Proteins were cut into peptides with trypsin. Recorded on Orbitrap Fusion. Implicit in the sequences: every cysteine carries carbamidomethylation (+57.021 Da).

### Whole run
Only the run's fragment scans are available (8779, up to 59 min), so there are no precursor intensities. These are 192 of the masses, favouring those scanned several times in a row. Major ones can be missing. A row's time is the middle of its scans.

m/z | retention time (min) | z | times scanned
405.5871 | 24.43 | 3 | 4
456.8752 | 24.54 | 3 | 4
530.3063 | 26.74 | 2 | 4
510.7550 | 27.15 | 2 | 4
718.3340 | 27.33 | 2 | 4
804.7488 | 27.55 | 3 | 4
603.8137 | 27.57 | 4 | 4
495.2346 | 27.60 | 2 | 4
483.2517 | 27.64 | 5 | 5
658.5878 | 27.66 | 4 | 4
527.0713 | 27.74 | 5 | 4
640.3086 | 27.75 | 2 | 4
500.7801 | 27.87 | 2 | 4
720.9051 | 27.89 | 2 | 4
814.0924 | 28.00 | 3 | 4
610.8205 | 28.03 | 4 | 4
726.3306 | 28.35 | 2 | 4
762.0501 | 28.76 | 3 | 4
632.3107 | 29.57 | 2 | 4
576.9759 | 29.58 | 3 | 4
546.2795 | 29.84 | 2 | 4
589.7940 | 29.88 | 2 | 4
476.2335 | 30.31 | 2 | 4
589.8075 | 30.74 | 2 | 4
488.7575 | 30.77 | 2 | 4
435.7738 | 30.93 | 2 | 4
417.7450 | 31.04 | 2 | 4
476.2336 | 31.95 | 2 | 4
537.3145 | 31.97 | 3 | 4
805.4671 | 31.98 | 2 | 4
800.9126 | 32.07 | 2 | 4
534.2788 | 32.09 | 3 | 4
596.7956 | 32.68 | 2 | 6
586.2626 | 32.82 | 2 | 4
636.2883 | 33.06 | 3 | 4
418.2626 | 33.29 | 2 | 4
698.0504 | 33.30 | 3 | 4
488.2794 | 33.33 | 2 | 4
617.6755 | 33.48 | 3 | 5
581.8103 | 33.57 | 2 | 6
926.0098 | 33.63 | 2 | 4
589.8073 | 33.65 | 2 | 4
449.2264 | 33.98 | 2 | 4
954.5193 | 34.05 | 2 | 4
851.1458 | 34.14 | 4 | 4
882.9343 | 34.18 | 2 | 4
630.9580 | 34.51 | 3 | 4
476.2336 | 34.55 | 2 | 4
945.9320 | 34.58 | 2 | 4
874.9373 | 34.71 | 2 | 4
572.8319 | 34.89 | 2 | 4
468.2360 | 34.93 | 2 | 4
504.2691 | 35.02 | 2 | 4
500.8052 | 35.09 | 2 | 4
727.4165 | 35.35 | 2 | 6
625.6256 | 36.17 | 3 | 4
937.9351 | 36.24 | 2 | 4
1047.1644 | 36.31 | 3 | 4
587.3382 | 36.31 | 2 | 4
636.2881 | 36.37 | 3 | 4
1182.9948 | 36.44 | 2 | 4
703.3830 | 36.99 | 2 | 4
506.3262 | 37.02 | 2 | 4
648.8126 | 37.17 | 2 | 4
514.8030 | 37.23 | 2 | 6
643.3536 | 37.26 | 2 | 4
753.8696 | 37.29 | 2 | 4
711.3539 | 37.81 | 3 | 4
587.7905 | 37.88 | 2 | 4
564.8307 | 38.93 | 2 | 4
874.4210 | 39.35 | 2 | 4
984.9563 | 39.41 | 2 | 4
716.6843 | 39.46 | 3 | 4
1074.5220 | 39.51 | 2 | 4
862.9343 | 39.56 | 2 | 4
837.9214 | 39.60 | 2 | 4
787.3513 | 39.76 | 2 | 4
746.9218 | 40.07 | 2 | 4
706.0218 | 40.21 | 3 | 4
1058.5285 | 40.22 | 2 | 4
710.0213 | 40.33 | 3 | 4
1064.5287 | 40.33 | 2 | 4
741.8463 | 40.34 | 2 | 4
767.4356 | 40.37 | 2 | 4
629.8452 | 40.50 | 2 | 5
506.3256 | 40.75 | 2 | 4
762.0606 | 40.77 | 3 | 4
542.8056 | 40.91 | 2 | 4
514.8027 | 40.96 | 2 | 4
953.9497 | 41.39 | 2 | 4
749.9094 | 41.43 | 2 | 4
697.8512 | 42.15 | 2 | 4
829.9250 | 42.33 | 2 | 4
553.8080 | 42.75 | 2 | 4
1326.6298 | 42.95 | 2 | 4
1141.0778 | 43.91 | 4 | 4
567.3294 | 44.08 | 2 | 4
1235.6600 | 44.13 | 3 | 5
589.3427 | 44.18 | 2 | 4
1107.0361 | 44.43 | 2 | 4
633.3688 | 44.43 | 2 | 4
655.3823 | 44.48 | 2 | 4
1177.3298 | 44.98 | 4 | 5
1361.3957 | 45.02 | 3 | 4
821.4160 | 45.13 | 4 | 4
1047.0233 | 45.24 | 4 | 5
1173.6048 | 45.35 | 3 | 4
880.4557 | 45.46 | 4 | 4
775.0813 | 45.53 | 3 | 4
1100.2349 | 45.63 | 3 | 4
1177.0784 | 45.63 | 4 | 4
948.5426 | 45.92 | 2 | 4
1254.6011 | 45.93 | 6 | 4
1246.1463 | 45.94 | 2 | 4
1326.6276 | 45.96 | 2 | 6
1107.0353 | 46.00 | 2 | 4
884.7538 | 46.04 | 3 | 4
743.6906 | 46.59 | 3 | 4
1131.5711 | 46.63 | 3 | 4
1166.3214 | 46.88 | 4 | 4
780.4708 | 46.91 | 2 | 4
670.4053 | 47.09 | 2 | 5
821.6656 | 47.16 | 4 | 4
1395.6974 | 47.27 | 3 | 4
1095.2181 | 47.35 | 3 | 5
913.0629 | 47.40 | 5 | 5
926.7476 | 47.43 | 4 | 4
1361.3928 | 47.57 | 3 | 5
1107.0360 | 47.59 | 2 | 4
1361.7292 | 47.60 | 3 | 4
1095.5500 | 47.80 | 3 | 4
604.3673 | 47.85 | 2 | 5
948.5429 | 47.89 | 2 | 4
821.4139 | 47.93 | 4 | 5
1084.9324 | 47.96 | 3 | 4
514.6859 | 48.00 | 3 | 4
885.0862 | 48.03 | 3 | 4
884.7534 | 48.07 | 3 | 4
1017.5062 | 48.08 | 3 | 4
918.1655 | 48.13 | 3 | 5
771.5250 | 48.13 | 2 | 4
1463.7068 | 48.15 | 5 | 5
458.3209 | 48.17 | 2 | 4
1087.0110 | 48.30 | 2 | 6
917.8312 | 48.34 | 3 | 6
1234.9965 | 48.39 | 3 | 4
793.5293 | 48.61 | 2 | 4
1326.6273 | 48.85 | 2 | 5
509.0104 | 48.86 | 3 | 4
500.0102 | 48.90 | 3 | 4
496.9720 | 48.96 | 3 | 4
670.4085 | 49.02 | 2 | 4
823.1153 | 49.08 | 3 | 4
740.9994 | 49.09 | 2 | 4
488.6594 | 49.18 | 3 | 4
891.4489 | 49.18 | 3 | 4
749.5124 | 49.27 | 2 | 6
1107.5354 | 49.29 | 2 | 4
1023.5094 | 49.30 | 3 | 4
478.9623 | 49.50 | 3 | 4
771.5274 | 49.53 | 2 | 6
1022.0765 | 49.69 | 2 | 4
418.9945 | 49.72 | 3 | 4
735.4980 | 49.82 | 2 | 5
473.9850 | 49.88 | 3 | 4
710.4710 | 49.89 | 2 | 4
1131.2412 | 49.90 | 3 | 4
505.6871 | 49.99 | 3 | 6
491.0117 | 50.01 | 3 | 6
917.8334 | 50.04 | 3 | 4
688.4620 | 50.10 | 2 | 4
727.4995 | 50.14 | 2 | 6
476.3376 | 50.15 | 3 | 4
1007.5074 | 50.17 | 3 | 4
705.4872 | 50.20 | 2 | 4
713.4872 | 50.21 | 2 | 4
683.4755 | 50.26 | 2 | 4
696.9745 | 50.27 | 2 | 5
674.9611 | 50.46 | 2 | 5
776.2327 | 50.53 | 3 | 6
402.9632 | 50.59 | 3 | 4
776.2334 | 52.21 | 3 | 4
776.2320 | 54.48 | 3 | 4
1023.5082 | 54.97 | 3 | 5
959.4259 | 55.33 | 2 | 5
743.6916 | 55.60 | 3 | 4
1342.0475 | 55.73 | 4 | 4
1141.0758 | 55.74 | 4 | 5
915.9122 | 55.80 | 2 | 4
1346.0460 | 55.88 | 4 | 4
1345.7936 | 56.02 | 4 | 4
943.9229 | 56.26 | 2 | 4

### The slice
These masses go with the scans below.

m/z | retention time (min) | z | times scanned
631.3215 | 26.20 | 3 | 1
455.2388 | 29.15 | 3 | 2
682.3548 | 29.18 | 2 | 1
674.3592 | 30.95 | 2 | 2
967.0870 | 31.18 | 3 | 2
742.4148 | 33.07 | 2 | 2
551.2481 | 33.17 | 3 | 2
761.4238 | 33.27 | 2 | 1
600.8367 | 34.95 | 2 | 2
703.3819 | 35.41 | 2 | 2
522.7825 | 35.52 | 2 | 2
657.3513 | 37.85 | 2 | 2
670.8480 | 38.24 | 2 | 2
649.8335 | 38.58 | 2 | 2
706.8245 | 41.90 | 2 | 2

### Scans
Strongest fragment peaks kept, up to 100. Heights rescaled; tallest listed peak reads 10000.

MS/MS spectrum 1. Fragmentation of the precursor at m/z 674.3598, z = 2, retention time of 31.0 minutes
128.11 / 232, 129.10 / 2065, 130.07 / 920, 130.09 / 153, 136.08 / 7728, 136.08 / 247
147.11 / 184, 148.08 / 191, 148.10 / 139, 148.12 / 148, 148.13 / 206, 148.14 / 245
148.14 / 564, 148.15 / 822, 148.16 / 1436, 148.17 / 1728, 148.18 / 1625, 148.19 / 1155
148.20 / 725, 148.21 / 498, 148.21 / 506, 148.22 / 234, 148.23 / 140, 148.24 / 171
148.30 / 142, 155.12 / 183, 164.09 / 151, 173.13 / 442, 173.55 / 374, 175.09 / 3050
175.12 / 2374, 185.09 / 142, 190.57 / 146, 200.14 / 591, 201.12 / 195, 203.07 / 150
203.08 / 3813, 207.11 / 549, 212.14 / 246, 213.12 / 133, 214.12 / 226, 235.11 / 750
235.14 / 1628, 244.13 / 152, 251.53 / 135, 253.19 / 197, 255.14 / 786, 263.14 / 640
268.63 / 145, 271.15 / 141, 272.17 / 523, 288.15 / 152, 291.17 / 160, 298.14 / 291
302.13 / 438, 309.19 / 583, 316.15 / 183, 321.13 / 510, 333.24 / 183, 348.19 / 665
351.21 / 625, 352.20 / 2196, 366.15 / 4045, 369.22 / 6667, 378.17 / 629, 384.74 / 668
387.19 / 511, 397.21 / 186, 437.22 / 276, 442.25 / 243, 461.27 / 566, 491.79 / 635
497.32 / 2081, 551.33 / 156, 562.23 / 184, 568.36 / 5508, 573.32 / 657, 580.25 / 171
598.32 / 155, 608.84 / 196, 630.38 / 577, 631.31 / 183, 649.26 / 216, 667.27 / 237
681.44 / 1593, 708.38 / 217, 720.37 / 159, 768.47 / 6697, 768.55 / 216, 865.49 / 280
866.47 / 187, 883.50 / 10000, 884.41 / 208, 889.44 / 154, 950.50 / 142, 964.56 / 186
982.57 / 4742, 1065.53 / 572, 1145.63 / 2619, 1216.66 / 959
Sequence: MAYVDSIAKPPR, confident, 99%
What each peak is: imm. Y = 136.08; int SI-CO = 173.13; a2 = 175.09; y1 = 175.12; int AK = 200.14; int SI = 201.12; int DS = 203.07; b2 = 203.08; int AY-CO = 207.11; int AY = 235.11; int YV-CO = 235.14; y2-NH3 = 255.14; int YV = 263.14; y2 = 272.17; int DSI-H2O = 298.14; int VDS = 302.13; int DSI = 316.15; y3-H2O = 351.21; y3-NH3 = 352.20; b3 = 366.15; y3 = 369.22; int YVD = 378.17; y7^2+ = 384.74; int DSIA = 387.19; y8^2+ = 442.25; y9^2+ = 491.79; y4 = 497.32; y5-NH3 = 551.33; b5-H2O = 562.23; y5 = 568.36; y10^2+ = 573.32; b5 = 580.25; y11^2+ = 608.84; b6-H2O = 649.26; b6 = 667.27; y6 = 681.44; y7 = 768.47; y8-H2O = 865.49; y8-NH3 = 866.47; y8 = 883.50; y9-H2O = 964.56; y9 = 982.57; y10 = 1145.63; y11 = 1216.66

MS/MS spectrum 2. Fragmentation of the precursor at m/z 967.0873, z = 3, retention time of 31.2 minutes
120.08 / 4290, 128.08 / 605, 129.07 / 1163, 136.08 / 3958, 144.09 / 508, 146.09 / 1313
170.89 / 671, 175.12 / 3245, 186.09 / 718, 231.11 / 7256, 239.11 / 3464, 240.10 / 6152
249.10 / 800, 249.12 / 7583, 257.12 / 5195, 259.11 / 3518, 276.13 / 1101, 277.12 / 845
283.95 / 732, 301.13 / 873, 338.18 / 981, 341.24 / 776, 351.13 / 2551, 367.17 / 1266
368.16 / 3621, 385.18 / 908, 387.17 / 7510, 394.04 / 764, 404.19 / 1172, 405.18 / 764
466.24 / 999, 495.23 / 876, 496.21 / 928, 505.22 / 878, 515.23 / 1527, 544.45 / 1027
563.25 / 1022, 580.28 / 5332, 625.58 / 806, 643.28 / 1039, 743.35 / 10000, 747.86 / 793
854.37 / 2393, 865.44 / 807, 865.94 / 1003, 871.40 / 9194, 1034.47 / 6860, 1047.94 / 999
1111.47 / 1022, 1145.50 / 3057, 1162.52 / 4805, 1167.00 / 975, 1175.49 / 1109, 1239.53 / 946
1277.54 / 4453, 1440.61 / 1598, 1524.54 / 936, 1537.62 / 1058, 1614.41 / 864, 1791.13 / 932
Sequence: unassigned

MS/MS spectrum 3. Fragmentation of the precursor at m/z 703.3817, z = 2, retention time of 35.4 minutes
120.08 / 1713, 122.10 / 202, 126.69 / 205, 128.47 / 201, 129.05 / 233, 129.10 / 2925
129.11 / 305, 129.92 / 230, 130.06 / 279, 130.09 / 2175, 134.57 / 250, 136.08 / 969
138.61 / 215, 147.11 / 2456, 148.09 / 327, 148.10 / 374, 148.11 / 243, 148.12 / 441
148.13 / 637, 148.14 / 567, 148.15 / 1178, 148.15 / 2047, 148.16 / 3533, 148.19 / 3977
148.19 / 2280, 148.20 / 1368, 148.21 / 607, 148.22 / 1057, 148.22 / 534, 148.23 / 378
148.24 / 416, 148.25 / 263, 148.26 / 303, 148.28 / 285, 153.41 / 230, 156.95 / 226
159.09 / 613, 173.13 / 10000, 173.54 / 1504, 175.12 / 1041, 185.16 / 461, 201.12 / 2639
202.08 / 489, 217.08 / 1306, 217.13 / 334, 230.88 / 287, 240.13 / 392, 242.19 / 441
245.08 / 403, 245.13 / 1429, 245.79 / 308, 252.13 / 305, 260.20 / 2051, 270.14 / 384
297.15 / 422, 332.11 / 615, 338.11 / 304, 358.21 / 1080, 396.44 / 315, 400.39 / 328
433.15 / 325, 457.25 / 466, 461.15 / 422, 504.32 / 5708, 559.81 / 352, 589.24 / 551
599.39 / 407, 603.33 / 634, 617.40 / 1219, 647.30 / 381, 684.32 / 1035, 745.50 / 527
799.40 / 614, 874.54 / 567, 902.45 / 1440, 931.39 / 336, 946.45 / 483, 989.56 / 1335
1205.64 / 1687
Sequence: SLSEDEKLPFIK, confident, 99%
What each peak is: imm. F = 120.08; y1-H2O = 129.10; y1-NH3 = 130.09; y1 = 147.11; a2 = 173.13; b2 = 201.12; int SE = 217.08; int PF-CO = 217.13; y2-H2O = 242.19; int ED = 245.08; int PF = 245.13; y2 = 260.20; b3-H2O = 270.14; int SED = 332.11; int LPF = 358.21; int SEDE = 461.15; y4 = 504.32; y9^2+ = 559.81; y10^2+ = 603.33; y5 = 617.40; y6 = 745.50; y7 = 874.54; b8 = 902.45; y8 = 989.56; y10 = 1205.64

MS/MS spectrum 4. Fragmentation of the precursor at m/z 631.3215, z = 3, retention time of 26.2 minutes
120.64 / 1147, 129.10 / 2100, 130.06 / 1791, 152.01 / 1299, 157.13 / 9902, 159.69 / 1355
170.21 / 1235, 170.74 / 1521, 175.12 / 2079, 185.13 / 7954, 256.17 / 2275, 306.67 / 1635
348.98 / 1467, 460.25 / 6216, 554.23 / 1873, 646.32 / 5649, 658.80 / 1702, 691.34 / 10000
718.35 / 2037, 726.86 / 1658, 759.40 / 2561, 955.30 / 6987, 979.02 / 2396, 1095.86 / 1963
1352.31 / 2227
Sequence: ALASPAPHNHHLADGVER, fairly confident, 90%
What each peak is: a2 = 157.13; y1 = 175.12; b2 = 185.13; b3 = 256.17; y4 = 460.25; y6 = 646.32; y12^2+ = 691.34; y13^2+ = 726.86; y7 = 759.40

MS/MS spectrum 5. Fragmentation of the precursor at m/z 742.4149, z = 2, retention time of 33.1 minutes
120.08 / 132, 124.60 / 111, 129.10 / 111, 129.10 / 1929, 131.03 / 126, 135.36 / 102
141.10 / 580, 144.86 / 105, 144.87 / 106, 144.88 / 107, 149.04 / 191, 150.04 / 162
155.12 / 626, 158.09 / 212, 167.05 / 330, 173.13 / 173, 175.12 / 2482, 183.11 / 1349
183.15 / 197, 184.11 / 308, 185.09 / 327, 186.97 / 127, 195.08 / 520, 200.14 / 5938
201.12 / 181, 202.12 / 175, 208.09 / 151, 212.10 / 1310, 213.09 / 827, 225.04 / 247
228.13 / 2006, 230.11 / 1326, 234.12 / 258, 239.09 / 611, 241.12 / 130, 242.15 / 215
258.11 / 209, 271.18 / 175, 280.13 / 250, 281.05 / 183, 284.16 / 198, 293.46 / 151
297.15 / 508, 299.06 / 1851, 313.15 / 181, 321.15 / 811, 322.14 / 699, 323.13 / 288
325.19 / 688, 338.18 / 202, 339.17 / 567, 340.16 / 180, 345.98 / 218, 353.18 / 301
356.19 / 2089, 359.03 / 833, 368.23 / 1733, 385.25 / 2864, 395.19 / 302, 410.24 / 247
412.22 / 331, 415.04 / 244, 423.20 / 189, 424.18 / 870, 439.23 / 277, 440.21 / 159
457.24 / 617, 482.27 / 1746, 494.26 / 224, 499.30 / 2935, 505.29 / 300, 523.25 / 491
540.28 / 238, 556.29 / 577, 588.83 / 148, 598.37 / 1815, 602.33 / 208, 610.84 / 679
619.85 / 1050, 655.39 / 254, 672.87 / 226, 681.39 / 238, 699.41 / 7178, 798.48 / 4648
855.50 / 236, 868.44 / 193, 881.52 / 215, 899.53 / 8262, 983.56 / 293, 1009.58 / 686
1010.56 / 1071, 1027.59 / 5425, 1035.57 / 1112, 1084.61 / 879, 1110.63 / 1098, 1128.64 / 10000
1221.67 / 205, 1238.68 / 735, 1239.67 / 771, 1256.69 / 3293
Sequence: NLQTQTVTVNPIR, confident, 99%
What each peak is: y1-NH3 = 158.09; int TV-CO = 173.13; y1 = 175.12; int TV-H2O = 183.11; int NP-CO = 184.11; a2 = 200.14; int TV = 201.12; int QT-CO = 202.12; int NP = 212.10; b2 = 228.13; int QT = 230.11; int LQ = 242.15; y2-NH3 = 271.18; int NPI = 325.19; b3-H2O = 338.18; b3-NH3 = 339.17; b3 = 356.19; y3-NH3 = 368.23; y3 = 385.25; int TVNP = 412.22; b4-H2O = 439.23; b4-NH3 = 440.21; b4 = 457.24; y4-NH3 = 482.27; y4 = 499.30; y9-H2O^2+ = 505.29; y5 = 598.37; y11-H2O^2+ = 619.85; y6 = 699.41; y7 = 798.48; b8-H2O = 868.44; y8-H2O = 881.52; y8 = 899.53; y9-H2O = 1009.58; y9-NH3 = 1010.56; y9 = 1027.59; y10-H2O = 1110.63; y10 = 1128.64; y11-H2O = 1238.68; y11-NH3 = 1239.67; y11 = 1256.69

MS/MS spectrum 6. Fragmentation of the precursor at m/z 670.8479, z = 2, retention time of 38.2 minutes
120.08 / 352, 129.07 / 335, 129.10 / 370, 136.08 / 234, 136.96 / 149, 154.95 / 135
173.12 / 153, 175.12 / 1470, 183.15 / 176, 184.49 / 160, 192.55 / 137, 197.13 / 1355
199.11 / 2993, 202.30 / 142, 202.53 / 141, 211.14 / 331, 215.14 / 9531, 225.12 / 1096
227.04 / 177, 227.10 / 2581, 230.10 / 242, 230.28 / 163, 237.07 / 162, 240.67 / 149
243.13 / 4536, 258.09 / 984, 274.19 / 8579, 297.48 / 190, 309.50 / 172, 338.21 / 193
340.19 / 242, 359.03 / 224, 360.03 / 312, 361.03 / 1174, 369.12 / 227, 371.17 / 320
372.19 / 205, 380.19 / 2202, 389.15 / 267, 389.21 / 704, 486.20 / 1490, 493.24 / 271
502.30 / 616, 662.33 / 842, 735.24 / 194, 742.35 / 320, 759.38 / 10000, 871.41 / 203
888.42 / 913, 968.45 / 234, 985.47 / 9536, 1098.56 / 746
Sequence: EILPEPCLDVR, confident, 99%
What each peak is: y1 = 175.12; int LP-CO = 183.15; int PE-CO = 199.11; int LP = 211.14; a2 = 215.14; b2-H2O = 225.12; int PE = 227.10; int PC-CO = 230.10; b2 = 243.13; int PC = 258.09; y2 = 274.19; b3-H2O = 338.21; int LPE = 340.19; int PCL = 371.17; y3-NH3 = 372.19; y6^2+ = 380.19; int CLD = 389.15; y3 = 389.21; int PCLD = 486.20; y8^2+ = 493.24; y4 = 502.30; y5 = 662.33; y6-NH3 = 742.35; y6 = 759.38; y7 = 888.42; y8-NH3 = 968.45; y8 = 985.47; y9 = 1098.56

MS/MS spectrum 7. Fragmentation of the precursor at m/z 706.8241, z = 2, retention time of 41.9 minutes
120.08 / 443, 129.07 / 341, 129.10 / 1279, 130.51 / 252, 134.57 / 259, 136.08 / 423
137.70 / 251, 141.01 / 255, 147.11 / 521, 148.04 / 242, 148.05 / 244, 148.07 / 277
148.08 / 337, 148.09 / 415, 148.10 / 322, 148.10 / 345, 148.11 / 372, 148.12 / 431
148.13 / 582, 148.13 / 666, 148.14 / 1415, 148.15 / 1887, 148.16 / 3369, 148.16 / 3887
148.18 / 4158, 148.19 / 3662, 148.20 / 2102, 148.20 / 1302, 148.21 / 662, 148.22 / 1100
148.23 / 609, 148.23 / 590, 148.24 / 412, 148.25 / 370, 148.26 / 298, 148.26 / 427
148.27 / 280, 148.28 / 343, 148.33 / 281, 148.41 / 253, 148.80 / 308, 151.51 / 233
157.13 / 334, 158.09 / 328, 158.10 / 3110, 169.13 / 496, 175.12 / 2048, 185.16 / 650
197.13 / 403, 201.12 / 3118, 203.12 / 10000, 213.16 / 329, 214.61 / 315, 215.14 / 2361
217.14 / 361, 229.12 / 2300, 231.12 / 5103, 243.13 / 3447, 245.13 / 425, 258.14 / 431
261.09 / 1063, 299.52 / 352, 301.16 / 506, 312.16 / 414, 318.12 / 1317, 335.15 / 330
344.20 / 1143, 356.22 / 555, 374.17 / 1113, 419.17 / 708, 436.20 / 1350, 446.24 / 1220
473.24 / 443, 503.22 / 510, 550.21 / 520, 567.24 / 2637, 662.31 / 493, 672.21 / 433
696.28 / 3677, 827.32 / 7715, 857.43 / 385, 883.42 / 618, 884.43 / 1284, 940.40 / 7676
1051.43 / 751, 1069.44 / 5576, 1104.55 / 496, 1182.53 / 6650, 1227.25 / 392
Sequence: MVLELMEMTCR, confident, 99%
What each peak is: y1-NH3 = 158.09; y1 = 175.12; int VL-CO = 185.16; a2 = 203.12; int VL = 213.16; int LE-CO = 215.14; int LM-CO = 217.14; b2 = 231.12; int LE = 243.13; int LM = 245.13; int ME = 261.09; y2-NH3 = 318.12; y2 = 335.15; b3 = 344.20; int LEL = 356.22; int ELM = 374.17; y3-NH3 = 419.17; y3 = 436.20; b4 = 473.24; int ELME = 503.22; y4-NH3 = 550.21; y4 = 567.24; y5 = 696.28; y6 = 827.32; y7 = 940.40; y8-H2O = 1051.43; y8 = 1069.44; y9 = 1182.53

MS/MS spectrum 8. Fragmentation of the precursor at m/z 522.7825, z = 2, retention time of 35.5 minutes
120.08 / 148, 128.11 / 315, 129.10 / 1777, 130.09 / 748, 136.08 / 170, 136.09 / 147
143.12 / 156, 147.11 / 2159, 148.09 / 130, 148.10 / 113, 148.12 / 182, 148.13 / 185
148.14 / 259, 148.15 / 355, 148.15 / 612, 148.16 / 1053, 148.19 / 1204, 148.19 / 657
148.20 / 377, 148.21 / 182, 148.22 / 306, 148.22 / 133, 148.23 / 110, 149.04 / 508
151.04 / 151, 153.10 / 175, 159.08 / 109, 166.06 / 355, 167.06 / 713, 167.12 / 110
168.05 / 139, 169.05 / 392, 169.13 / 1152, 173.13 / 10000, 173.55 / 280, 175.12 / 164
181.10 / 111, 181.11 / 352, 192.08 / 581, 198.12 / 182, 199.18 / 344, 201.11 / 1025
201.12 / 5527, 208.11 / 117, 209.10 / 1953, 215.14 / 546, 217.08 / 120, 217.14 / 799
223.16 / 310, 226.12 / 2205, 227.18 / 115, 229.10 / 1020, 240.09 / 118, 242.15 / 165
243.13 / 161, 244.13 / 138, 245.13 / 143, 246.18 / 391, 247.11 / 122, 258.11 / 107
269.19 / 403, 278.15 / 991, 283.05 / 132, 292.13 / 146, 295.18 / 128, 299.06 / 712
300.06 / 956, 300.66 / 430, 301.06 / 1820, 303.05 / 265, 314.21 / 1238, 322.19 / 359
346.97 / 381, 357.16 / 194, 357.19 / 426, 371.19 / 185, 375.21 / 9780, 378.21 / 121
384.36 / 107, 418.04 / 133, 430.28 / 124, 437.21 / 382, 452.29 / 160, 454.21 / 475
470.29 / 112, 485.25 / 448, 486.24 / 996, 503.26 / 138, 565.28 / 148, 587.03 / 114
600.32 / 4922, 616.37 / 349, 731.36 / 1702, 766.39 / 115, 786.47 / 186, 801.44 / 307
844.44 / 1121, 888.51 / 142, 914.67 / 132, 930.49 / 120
Sequence: SLLMPQPMK, confident, 99%
What each peak is: y1-H2O = 129.10; y1-NH3 = 130.09; y1 = 147.11; a2 = 173.13; int PQ-CO = 198.12; int LL-CO = 199.18; int MP-CO = 201.11; b2 = 201.12; int LM-CO = 217.14; int PQ = 226.12; int LL = 227.18; int MP = 229.10; int LM = 245.13; y2 = 278.15; y5^2+ = 300.66; b3 = 314.21; int MPQ = 357.16; y3-H2O = 357.19; y3 = 375.21; int MPQP = 454.21; y4-H2O = 485.25; y4-NH3 = 486.24; y4 = 503.26; y5 = 600.32; y6 = 731.36; y7 = 844.44
Another precursor seems to contribute: AHIDKLTGILQEVK (3+, m/z 522.31): b2 = 209.10; y2 = 246.18; b3 = 322.19; b4 = 437.21; y5 = 616.37; y7 = 786.47

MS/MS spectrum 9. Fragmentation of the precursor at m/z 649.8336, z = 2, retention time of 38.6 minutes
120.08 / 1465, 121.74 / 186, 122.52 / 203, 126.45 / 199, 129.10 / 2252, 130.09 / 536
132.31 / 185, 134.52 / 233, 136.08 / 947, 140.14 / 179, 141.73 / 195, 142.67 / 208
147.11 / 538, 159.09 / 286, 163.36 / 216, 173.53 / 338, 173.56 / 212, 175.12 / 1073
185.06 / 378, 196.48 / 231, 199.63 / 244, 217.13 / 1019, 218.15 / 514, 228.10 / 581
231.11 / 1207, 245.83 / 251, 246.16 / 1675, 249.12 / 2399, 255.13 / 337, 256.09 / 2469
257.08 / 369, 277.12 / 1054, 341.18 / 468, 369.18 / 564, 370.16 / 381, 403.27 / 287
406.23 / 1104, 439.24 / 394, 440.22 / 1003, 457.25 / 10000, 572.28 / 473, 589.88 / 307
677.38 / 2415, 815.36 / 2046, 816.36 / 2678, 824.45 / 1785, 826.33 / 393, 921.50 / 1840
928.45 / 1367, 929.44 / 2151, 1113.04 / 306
Sequence: EFTPFGTITSAK, fairly confident, 95%
What each peak is: imm. F = 120.08; y1-H2O = 129.10; y1-NH3 = 130.09; y1 = 147.11; y2 = 218.15; a2 = 249.12; b2 = 277.12; y4 = 406.23; y7 = 677.38; y8 = 824.45; y9 = 921.50

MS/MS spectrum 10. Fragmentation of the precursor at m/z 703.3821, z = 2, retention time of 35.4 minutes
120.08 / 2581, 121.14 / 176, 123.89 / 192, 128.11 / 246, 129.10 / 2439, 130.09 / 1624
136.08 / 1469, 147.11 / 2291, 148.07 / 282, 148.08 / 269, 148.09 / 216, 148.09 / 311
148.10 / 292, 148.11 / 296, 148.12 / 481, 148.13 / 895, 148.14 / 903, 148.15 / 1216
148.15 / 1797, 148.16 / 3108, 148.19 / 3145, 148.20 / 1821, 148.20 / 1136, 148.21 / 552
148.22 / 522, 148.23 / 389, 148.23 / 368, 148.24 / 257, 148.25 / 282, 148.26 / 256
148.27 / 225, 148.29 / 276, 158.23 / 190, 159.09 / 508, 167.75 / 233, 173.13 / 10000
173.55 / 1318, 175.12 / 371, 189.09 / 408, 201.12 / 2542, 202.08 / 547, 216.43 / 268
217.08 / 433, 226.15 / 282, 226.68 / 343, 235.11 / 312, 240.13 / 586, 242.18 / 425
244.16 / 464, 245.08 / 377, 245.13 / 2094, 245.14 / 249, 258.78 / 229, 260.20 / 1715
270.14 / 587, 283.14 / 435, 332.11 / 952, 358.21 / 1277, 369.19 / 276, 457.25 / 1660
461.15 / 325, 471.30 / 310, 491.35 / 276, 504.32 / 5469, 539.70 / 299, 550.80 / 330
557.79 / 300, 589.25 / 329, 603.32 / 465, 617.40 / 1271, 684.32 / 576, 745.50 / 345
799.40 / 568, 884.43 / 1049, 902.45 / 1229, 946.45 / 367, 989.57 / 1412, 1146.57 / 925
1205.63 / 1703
Same precursor as scan 3 and at about the same time. Shared peaks include scan 3's y1, y2, y4, y5, y6, y8, y10 and y10^2+.
Sequence: SLSEDEKLPFIK, confident, 99%
What each peak is: imm. F = 120.08; y1-H2O = 129.10; y1-NH3 = 130.09; y1 = 147.11; a2 = 173.13; int SE-CO = 189.09; b2 = 201.12; int SE = 217.08; y2-H2O = 242.18; int ED = 245.08; int PF = 245.13; y2 = 260.20; b3-H2O = 270.14; int SED = 332.11; int LPF = 358.21; int SEDE = 461.15; int LPFI = 471.30; y4 = 504.32; y9-H2O^2+ = 550.80; y10^2+ = 603.32; y5 = 617.40; y6 = 745.50; b8-H2O = 884.43; b8 = 902.45; y8 = 989.57; b10 = 1146.57; y10 = 1205.63

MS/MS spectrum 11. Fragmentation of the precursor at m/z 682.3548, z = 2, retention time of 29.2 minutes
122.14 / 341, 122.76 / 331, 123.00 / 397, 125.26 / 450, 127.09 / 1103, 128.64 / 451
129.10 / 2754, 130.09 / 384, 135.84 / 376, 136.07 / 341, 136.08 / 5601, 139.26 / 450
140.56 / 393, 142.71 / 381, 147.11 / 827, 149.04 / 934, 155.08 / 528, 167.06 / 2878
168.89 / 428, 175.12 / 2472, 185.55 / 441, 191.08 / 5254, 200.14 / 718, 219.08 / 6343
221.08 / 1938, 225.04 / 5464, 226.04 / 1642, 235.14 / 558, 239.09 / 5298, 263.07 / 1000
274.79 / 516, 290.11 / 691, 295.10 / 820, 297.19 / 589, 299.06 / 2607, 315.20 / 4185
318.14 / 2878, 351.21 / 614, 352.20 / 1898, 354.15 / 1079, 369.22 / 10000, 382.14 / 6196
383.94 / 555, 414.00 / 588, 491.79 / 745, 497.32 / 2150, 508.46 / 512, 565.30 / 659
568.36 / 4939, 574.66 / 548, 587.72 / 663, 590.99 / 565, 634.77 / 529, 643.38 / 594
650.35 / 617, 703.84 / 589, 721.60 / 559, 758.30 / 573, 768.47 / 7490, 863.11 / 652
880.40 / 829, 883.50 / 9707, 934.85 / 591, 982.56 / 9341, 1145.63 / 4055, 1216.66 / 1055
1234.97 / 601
Relative to scan 1, the neutral mass is about 15.99 Da heavier. Recurring here: scan 1's y4, y5, y7, y8, y9, y9^2+, y10 and y11. Moved by the same mass: that scan's b2 to 219.08, b3 to 382.14.
Sequence: M[Oxidation]AYVDSIAKPPR, confident, 99%
What each peak is: imm. Y = 136.08; b2-CH4SO = 155.08; y1 = 175.12; a2 = 191.08; int AK = 200.14; b2 = 219.08; int AKP = 297.19; b3-CH4SO = 318.14; y3-H2O = 351.21; y3-NH3 = 352.20; a3 = 354.15; y3 = 369.22; b3 = 382.14; y9^2+ = 491.79; y4 = 497.32; y5 = 568.36; precursor-CH4SO^2+ = 650.35; y7 = 768.47; y8 = 883.50; y9 = 982.56; y10 = 1145.63; y11 = 1216.66

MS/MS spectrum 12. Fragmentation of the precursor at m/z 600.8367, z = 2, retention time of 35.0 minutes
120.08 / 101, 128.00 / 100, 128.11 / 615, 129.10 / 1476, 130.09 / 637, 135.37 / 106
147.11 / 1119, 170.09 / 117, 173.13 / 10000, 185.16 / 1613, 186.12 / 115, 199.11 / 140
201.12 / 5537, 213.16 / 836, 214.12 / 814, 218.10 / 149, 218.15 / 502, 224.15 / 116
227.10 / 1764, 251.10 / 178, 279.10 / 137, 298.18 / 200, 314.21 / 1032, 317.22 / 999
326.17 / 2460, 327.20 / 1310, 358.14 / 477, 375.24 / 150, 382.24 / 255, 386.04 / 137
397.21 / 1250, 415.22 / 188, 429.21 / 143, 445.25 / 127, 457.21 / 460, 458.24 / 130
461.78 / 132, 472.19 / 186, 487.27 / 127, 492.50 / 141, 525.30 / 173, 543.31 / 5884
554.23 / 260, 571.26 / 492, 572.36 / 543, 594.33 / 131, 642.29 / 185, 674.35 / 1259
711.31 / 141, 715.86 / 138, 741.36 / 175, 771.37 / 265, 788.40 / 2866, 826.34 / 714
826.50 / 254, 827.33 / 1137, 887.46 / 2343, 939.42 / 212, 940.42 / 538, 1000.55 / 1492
Sequence: TVIVNMPEVAK, confident, 99%
What each peak is: y1-H2O = 129.10; y1-NH3 = 130.09; y1 = 147.11; a2 = 173.13; int VI-CO = 185.16; int VN-CO = 186.12; int PE-CO = 199.11; b2 = 201.12; int VI = 213.16; int VN = 214.12; y2 = 218.15; int PE = 227.10; b3 = 314.21; y3 = 317.22; int PEV = 326.17; int IVN = 327.20; int MPE = 358.14; int PEVA = 397.21; int MPEV = 457.21; int IVNM = 458.24; int NMPE = 472.19; y5 = 543.31; y6 = 674.35; y7-NH3 = 771.37; y7 = 788.40; y8 = 887.46; y9 = 1000.55

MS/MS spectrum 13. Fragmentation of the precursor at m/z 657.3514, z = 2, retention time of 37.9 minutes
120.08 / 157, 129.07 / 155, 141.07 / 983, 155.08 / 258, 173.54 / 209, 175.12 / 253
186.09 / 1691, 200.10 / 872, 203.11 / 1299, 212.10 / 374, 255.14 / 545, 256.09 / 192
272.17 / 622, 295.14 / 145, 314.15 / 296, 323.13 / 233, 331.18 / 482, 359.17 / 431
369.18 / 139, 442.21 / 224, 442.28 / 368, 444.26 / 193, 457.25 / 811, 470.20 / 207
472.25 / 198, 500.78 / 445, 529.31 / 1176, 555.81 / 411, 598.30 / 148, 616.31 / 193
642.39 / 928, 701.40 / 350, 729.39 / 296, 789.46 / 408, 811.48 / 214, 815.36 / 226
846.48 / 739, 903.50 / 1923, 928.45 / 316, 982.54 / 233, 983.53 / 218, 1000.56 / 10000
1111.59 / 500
Sequence: none found

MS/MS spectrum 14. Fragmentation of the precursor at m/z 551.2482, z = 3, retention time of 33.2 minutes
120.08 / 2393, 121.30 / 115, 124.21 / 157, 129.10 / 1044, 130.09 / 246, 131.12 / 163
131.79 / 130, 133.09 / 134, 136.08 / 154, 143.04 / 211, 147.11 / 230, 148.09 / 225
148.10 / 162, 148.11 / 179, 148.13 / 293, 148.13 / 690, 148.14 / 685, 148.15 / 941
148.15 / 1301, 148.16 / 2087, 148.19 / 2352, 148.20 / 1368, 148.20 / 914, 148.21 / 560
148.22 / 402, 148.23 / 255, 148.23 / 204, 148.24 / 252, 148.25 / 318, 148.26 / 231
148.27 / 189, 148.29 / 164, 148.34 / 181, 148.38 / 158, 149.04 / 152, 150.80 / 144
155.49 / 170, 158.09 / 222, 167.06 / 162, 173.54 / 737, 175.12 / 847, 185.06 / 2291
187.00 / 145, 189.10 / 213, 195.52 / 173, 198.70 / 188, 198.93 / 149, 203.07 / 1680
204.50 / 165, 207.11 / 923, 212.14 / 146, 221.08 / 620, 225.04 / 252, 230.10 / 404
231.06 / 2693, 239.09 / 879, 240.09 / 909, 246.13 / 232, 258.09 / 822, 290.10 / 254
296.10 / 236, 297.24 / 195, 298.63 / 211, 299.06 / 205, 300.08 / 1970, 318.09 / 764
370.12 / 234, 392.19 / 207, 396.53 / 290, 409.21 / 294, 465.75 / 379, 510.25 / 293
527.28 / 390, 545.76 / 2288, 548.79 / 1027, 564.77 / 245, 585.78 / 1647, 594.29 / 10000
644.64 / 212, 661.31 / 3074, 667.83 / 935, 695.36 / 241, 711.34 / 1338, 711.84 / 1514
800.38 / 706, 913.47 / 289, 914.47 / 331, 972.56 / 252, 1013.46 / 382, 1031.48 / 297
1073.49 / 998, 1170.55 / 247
Sequence: DDSFPCLRPACTGR, confident, 99%
What each peak is: imm. F = 120.08; y1-NH3 = 158.09; y1 = 175.12; a2 = 203.07; int PC-CO = 230.10; b2 = 231.06; int PC = 258.09; a3 = 290.10; b3-H2O = 300.08; b3 = 318.09; y7^2+ = 409.21; y8^2+ = 465.75; int PCLR = 527.28; y9^2+ = 545.76; y10-NH3^2+ = 585.78; y10^2+ = 594.29; y6 = 661.31; y11^2+ = 667.83; int PCLRPA = 695.36; y12^2+ = 711.34; y12^2+ isotope = 711.84; y7-NH3 = 800.38; y8-NH3 = 913.47; y8-NH3 isotope = 914.47; y9-NH3 = 1073.49; y10-NH3 = 1170.55

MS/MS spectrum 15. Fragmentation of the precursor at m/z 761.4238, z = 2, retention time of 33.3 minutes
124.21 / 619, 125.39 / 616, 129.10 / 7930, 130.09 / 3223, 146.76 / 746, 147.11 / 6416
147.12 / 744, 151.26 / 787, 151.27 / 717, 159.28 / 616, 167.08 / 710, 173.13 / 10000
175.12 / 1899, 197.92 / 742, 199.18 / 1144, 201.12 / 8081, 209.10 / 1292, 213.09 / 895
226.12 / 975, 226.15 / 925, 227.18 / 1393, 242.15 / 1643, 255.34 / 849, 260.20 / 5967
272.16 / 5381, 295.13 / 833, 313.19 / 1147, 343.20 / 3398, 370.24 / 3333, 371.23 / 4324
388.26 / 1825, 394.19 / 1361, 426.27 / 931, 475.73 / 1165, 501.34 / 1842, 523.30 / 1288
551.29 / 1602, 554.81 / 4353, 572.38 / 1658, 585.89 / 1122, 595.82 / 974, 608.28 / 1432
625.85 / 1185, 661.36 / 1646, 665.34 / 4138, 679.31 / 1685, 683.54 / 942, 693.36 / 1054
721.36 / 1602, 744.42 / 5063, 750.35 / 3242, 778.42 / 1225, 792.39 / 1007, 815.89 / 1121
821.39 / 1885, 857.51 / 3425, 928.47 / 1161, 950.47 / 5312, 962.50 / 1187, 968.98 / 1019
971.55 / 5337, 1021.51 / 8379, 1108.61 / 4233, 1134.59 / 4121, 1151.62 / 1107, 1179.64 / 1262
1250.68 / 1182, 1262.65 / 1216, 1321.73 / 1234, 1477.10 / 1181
Sequence: TVAAAHNLGDALQLK, confident, 99%
What each peak is: y1-H2O = 129.10; y1-NH3 = 130.09; y1 = 147.11; a2 = 173.13; b2 = 201.12; int AH = 209.10; int LQ = 242.15; y2 = 260.20; b3 = 272.16; int ALQ = 313.19; b4 = 343.20; y3-H2O = 370.24; y3-NH3 = 371.23; y3 = 388.26; int AAHN = 394.19; int ALQL = 426.27; b10^2+ = 475.73; y4 = 501.34; a6 = 523.30; b6 = 551.29; y10^2+ = 554.81; y5 = 572.38; y12^2+ = 625.85; y13^2+ = 661.36; b7 = 665.34; y7 = 744.42; b8 = 778.42; y8 = 857.51; b10 = 950.47; y9 = 971.55; b11 = 1021.51; y10 = 1108.61; b12 = 1134.59; y11 = 1179.64; y12 = 1250.68; b13 = 1262.65; y13 = 1321.73

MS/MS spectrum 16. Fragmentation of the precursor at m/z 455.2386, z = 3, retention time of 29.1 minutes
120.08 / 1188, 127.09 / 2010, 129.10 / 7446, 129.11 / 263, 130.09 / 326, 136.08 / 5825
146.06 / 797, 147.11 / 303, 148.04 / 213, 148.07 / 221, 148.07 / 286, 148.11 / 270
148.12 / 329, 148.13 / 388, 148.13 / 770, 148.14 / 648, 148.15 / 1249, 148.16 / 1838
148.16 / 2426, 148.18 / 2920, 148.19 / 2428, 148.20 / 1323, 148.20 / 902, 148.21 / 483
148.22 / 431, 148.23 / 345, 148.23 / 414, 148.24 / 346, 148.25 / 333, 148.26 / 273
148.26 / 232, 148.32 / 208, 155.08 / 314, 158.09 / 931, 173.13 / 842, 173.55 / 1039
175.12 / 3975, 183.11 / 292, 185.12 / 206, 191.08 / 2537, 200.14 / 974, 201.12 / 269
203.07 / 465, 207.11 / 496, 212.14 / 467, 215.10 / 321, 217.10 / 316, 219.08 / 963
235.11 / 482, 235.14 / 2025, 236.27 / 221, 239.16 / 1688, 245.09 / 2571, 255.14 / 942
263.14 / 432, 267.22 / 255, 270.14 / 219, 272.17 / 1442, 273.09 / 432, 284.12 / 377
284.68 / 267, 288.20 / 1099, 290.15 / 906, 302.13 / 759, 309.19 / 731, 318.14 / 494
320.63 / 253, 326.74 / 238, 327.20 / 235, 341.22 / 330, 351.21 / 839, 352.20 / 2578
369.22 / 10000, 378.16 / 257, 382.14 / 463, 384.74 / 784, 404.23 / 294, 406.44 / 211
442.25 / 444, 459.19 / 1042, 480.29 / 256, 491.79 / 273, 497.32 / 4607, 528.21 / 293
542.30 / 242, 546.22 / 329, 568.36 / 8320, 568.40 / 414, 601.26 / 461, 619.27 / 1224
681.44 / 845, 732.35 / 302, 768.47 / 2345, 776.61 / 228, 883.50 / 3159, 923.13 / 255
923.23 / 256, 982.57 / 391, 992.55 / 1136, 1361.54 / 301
The same neutral mass as scan 11, at another charge and at about the same time. Recurring here: scan 11's y1, y3, y4, y5, y7, y8, y9 and y9^2+.
Sequence: M[Oxidation]AYVDSIAKPPR, confident, 99%
What each peak is: imm. Y = 136.08; b2-CH4SO = 155.08; y1-NH3 = 158.09; int SI-CO = 173.13; y1 = 175.12; int SI-H2O = 183.11; y3^2+ = 185.12; a2 = 191.08; int AK = 200.14; int SI = 201.12; int DS = 203.07; int AY-CO = 207.11; int VD = 215.10; b2 = 219.08; int AY = 235.11; int YV-CO = 235.14; y2-NH3 = 255.14; int YV = 263.14; y2 = 272.17; int VDS-H2O = 284.12; y5^2+ = 284.68; int VDS = 302.13; b3-CH4SO = 318.14; y6^2+ = 341.22; y3-H2O = 351.21; y3-NH3 = 352.20; y3 = 369.22; int YVD = 378.16; b3 = 382.14; y7^2+ = 384.74; y8^2+ = 442.25; y4-NH3 = 480.29; y9^2+ = 491.79; y4 = 497.32; y5 = 568.36; b6-CH4SO = 619.27; y6 = 681.44; b7-CH4SO = 732.35; y7 = 768.47; y8 = 883.50; y9 = 982.57

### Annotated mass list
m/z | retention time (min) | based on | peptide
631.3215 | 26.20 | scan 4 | ALASPAPHNHHLADGVER
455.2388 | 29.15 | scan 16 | M[Oxidation]AYVDSIAKPPR
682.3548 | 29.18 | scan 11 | M[Oxidation]AYVDSIAKPPR
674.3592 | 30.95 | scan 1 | MAYVDSIAKPPR
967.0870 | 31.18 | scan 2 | not assigned
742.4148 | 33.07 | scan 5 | NLQTQTVTVNPIR
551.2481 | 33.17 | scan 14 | DDSFPCLRPACTGR
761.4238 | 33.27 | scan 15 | TVAAAHNLGDALQLK
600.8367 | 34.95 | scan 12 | TVIVNMPEVAK
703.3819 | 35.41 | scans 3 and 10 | SLSEDEKLPFIK
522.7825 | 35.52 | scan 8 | SLLMPQPMK
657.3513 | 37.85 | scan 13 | not assigned
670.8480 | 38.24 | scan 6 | EILPEPCLDVR
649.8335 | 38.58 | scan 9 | EFTPFGTITSAK
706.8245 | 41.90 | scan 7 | MVLELMEMTCR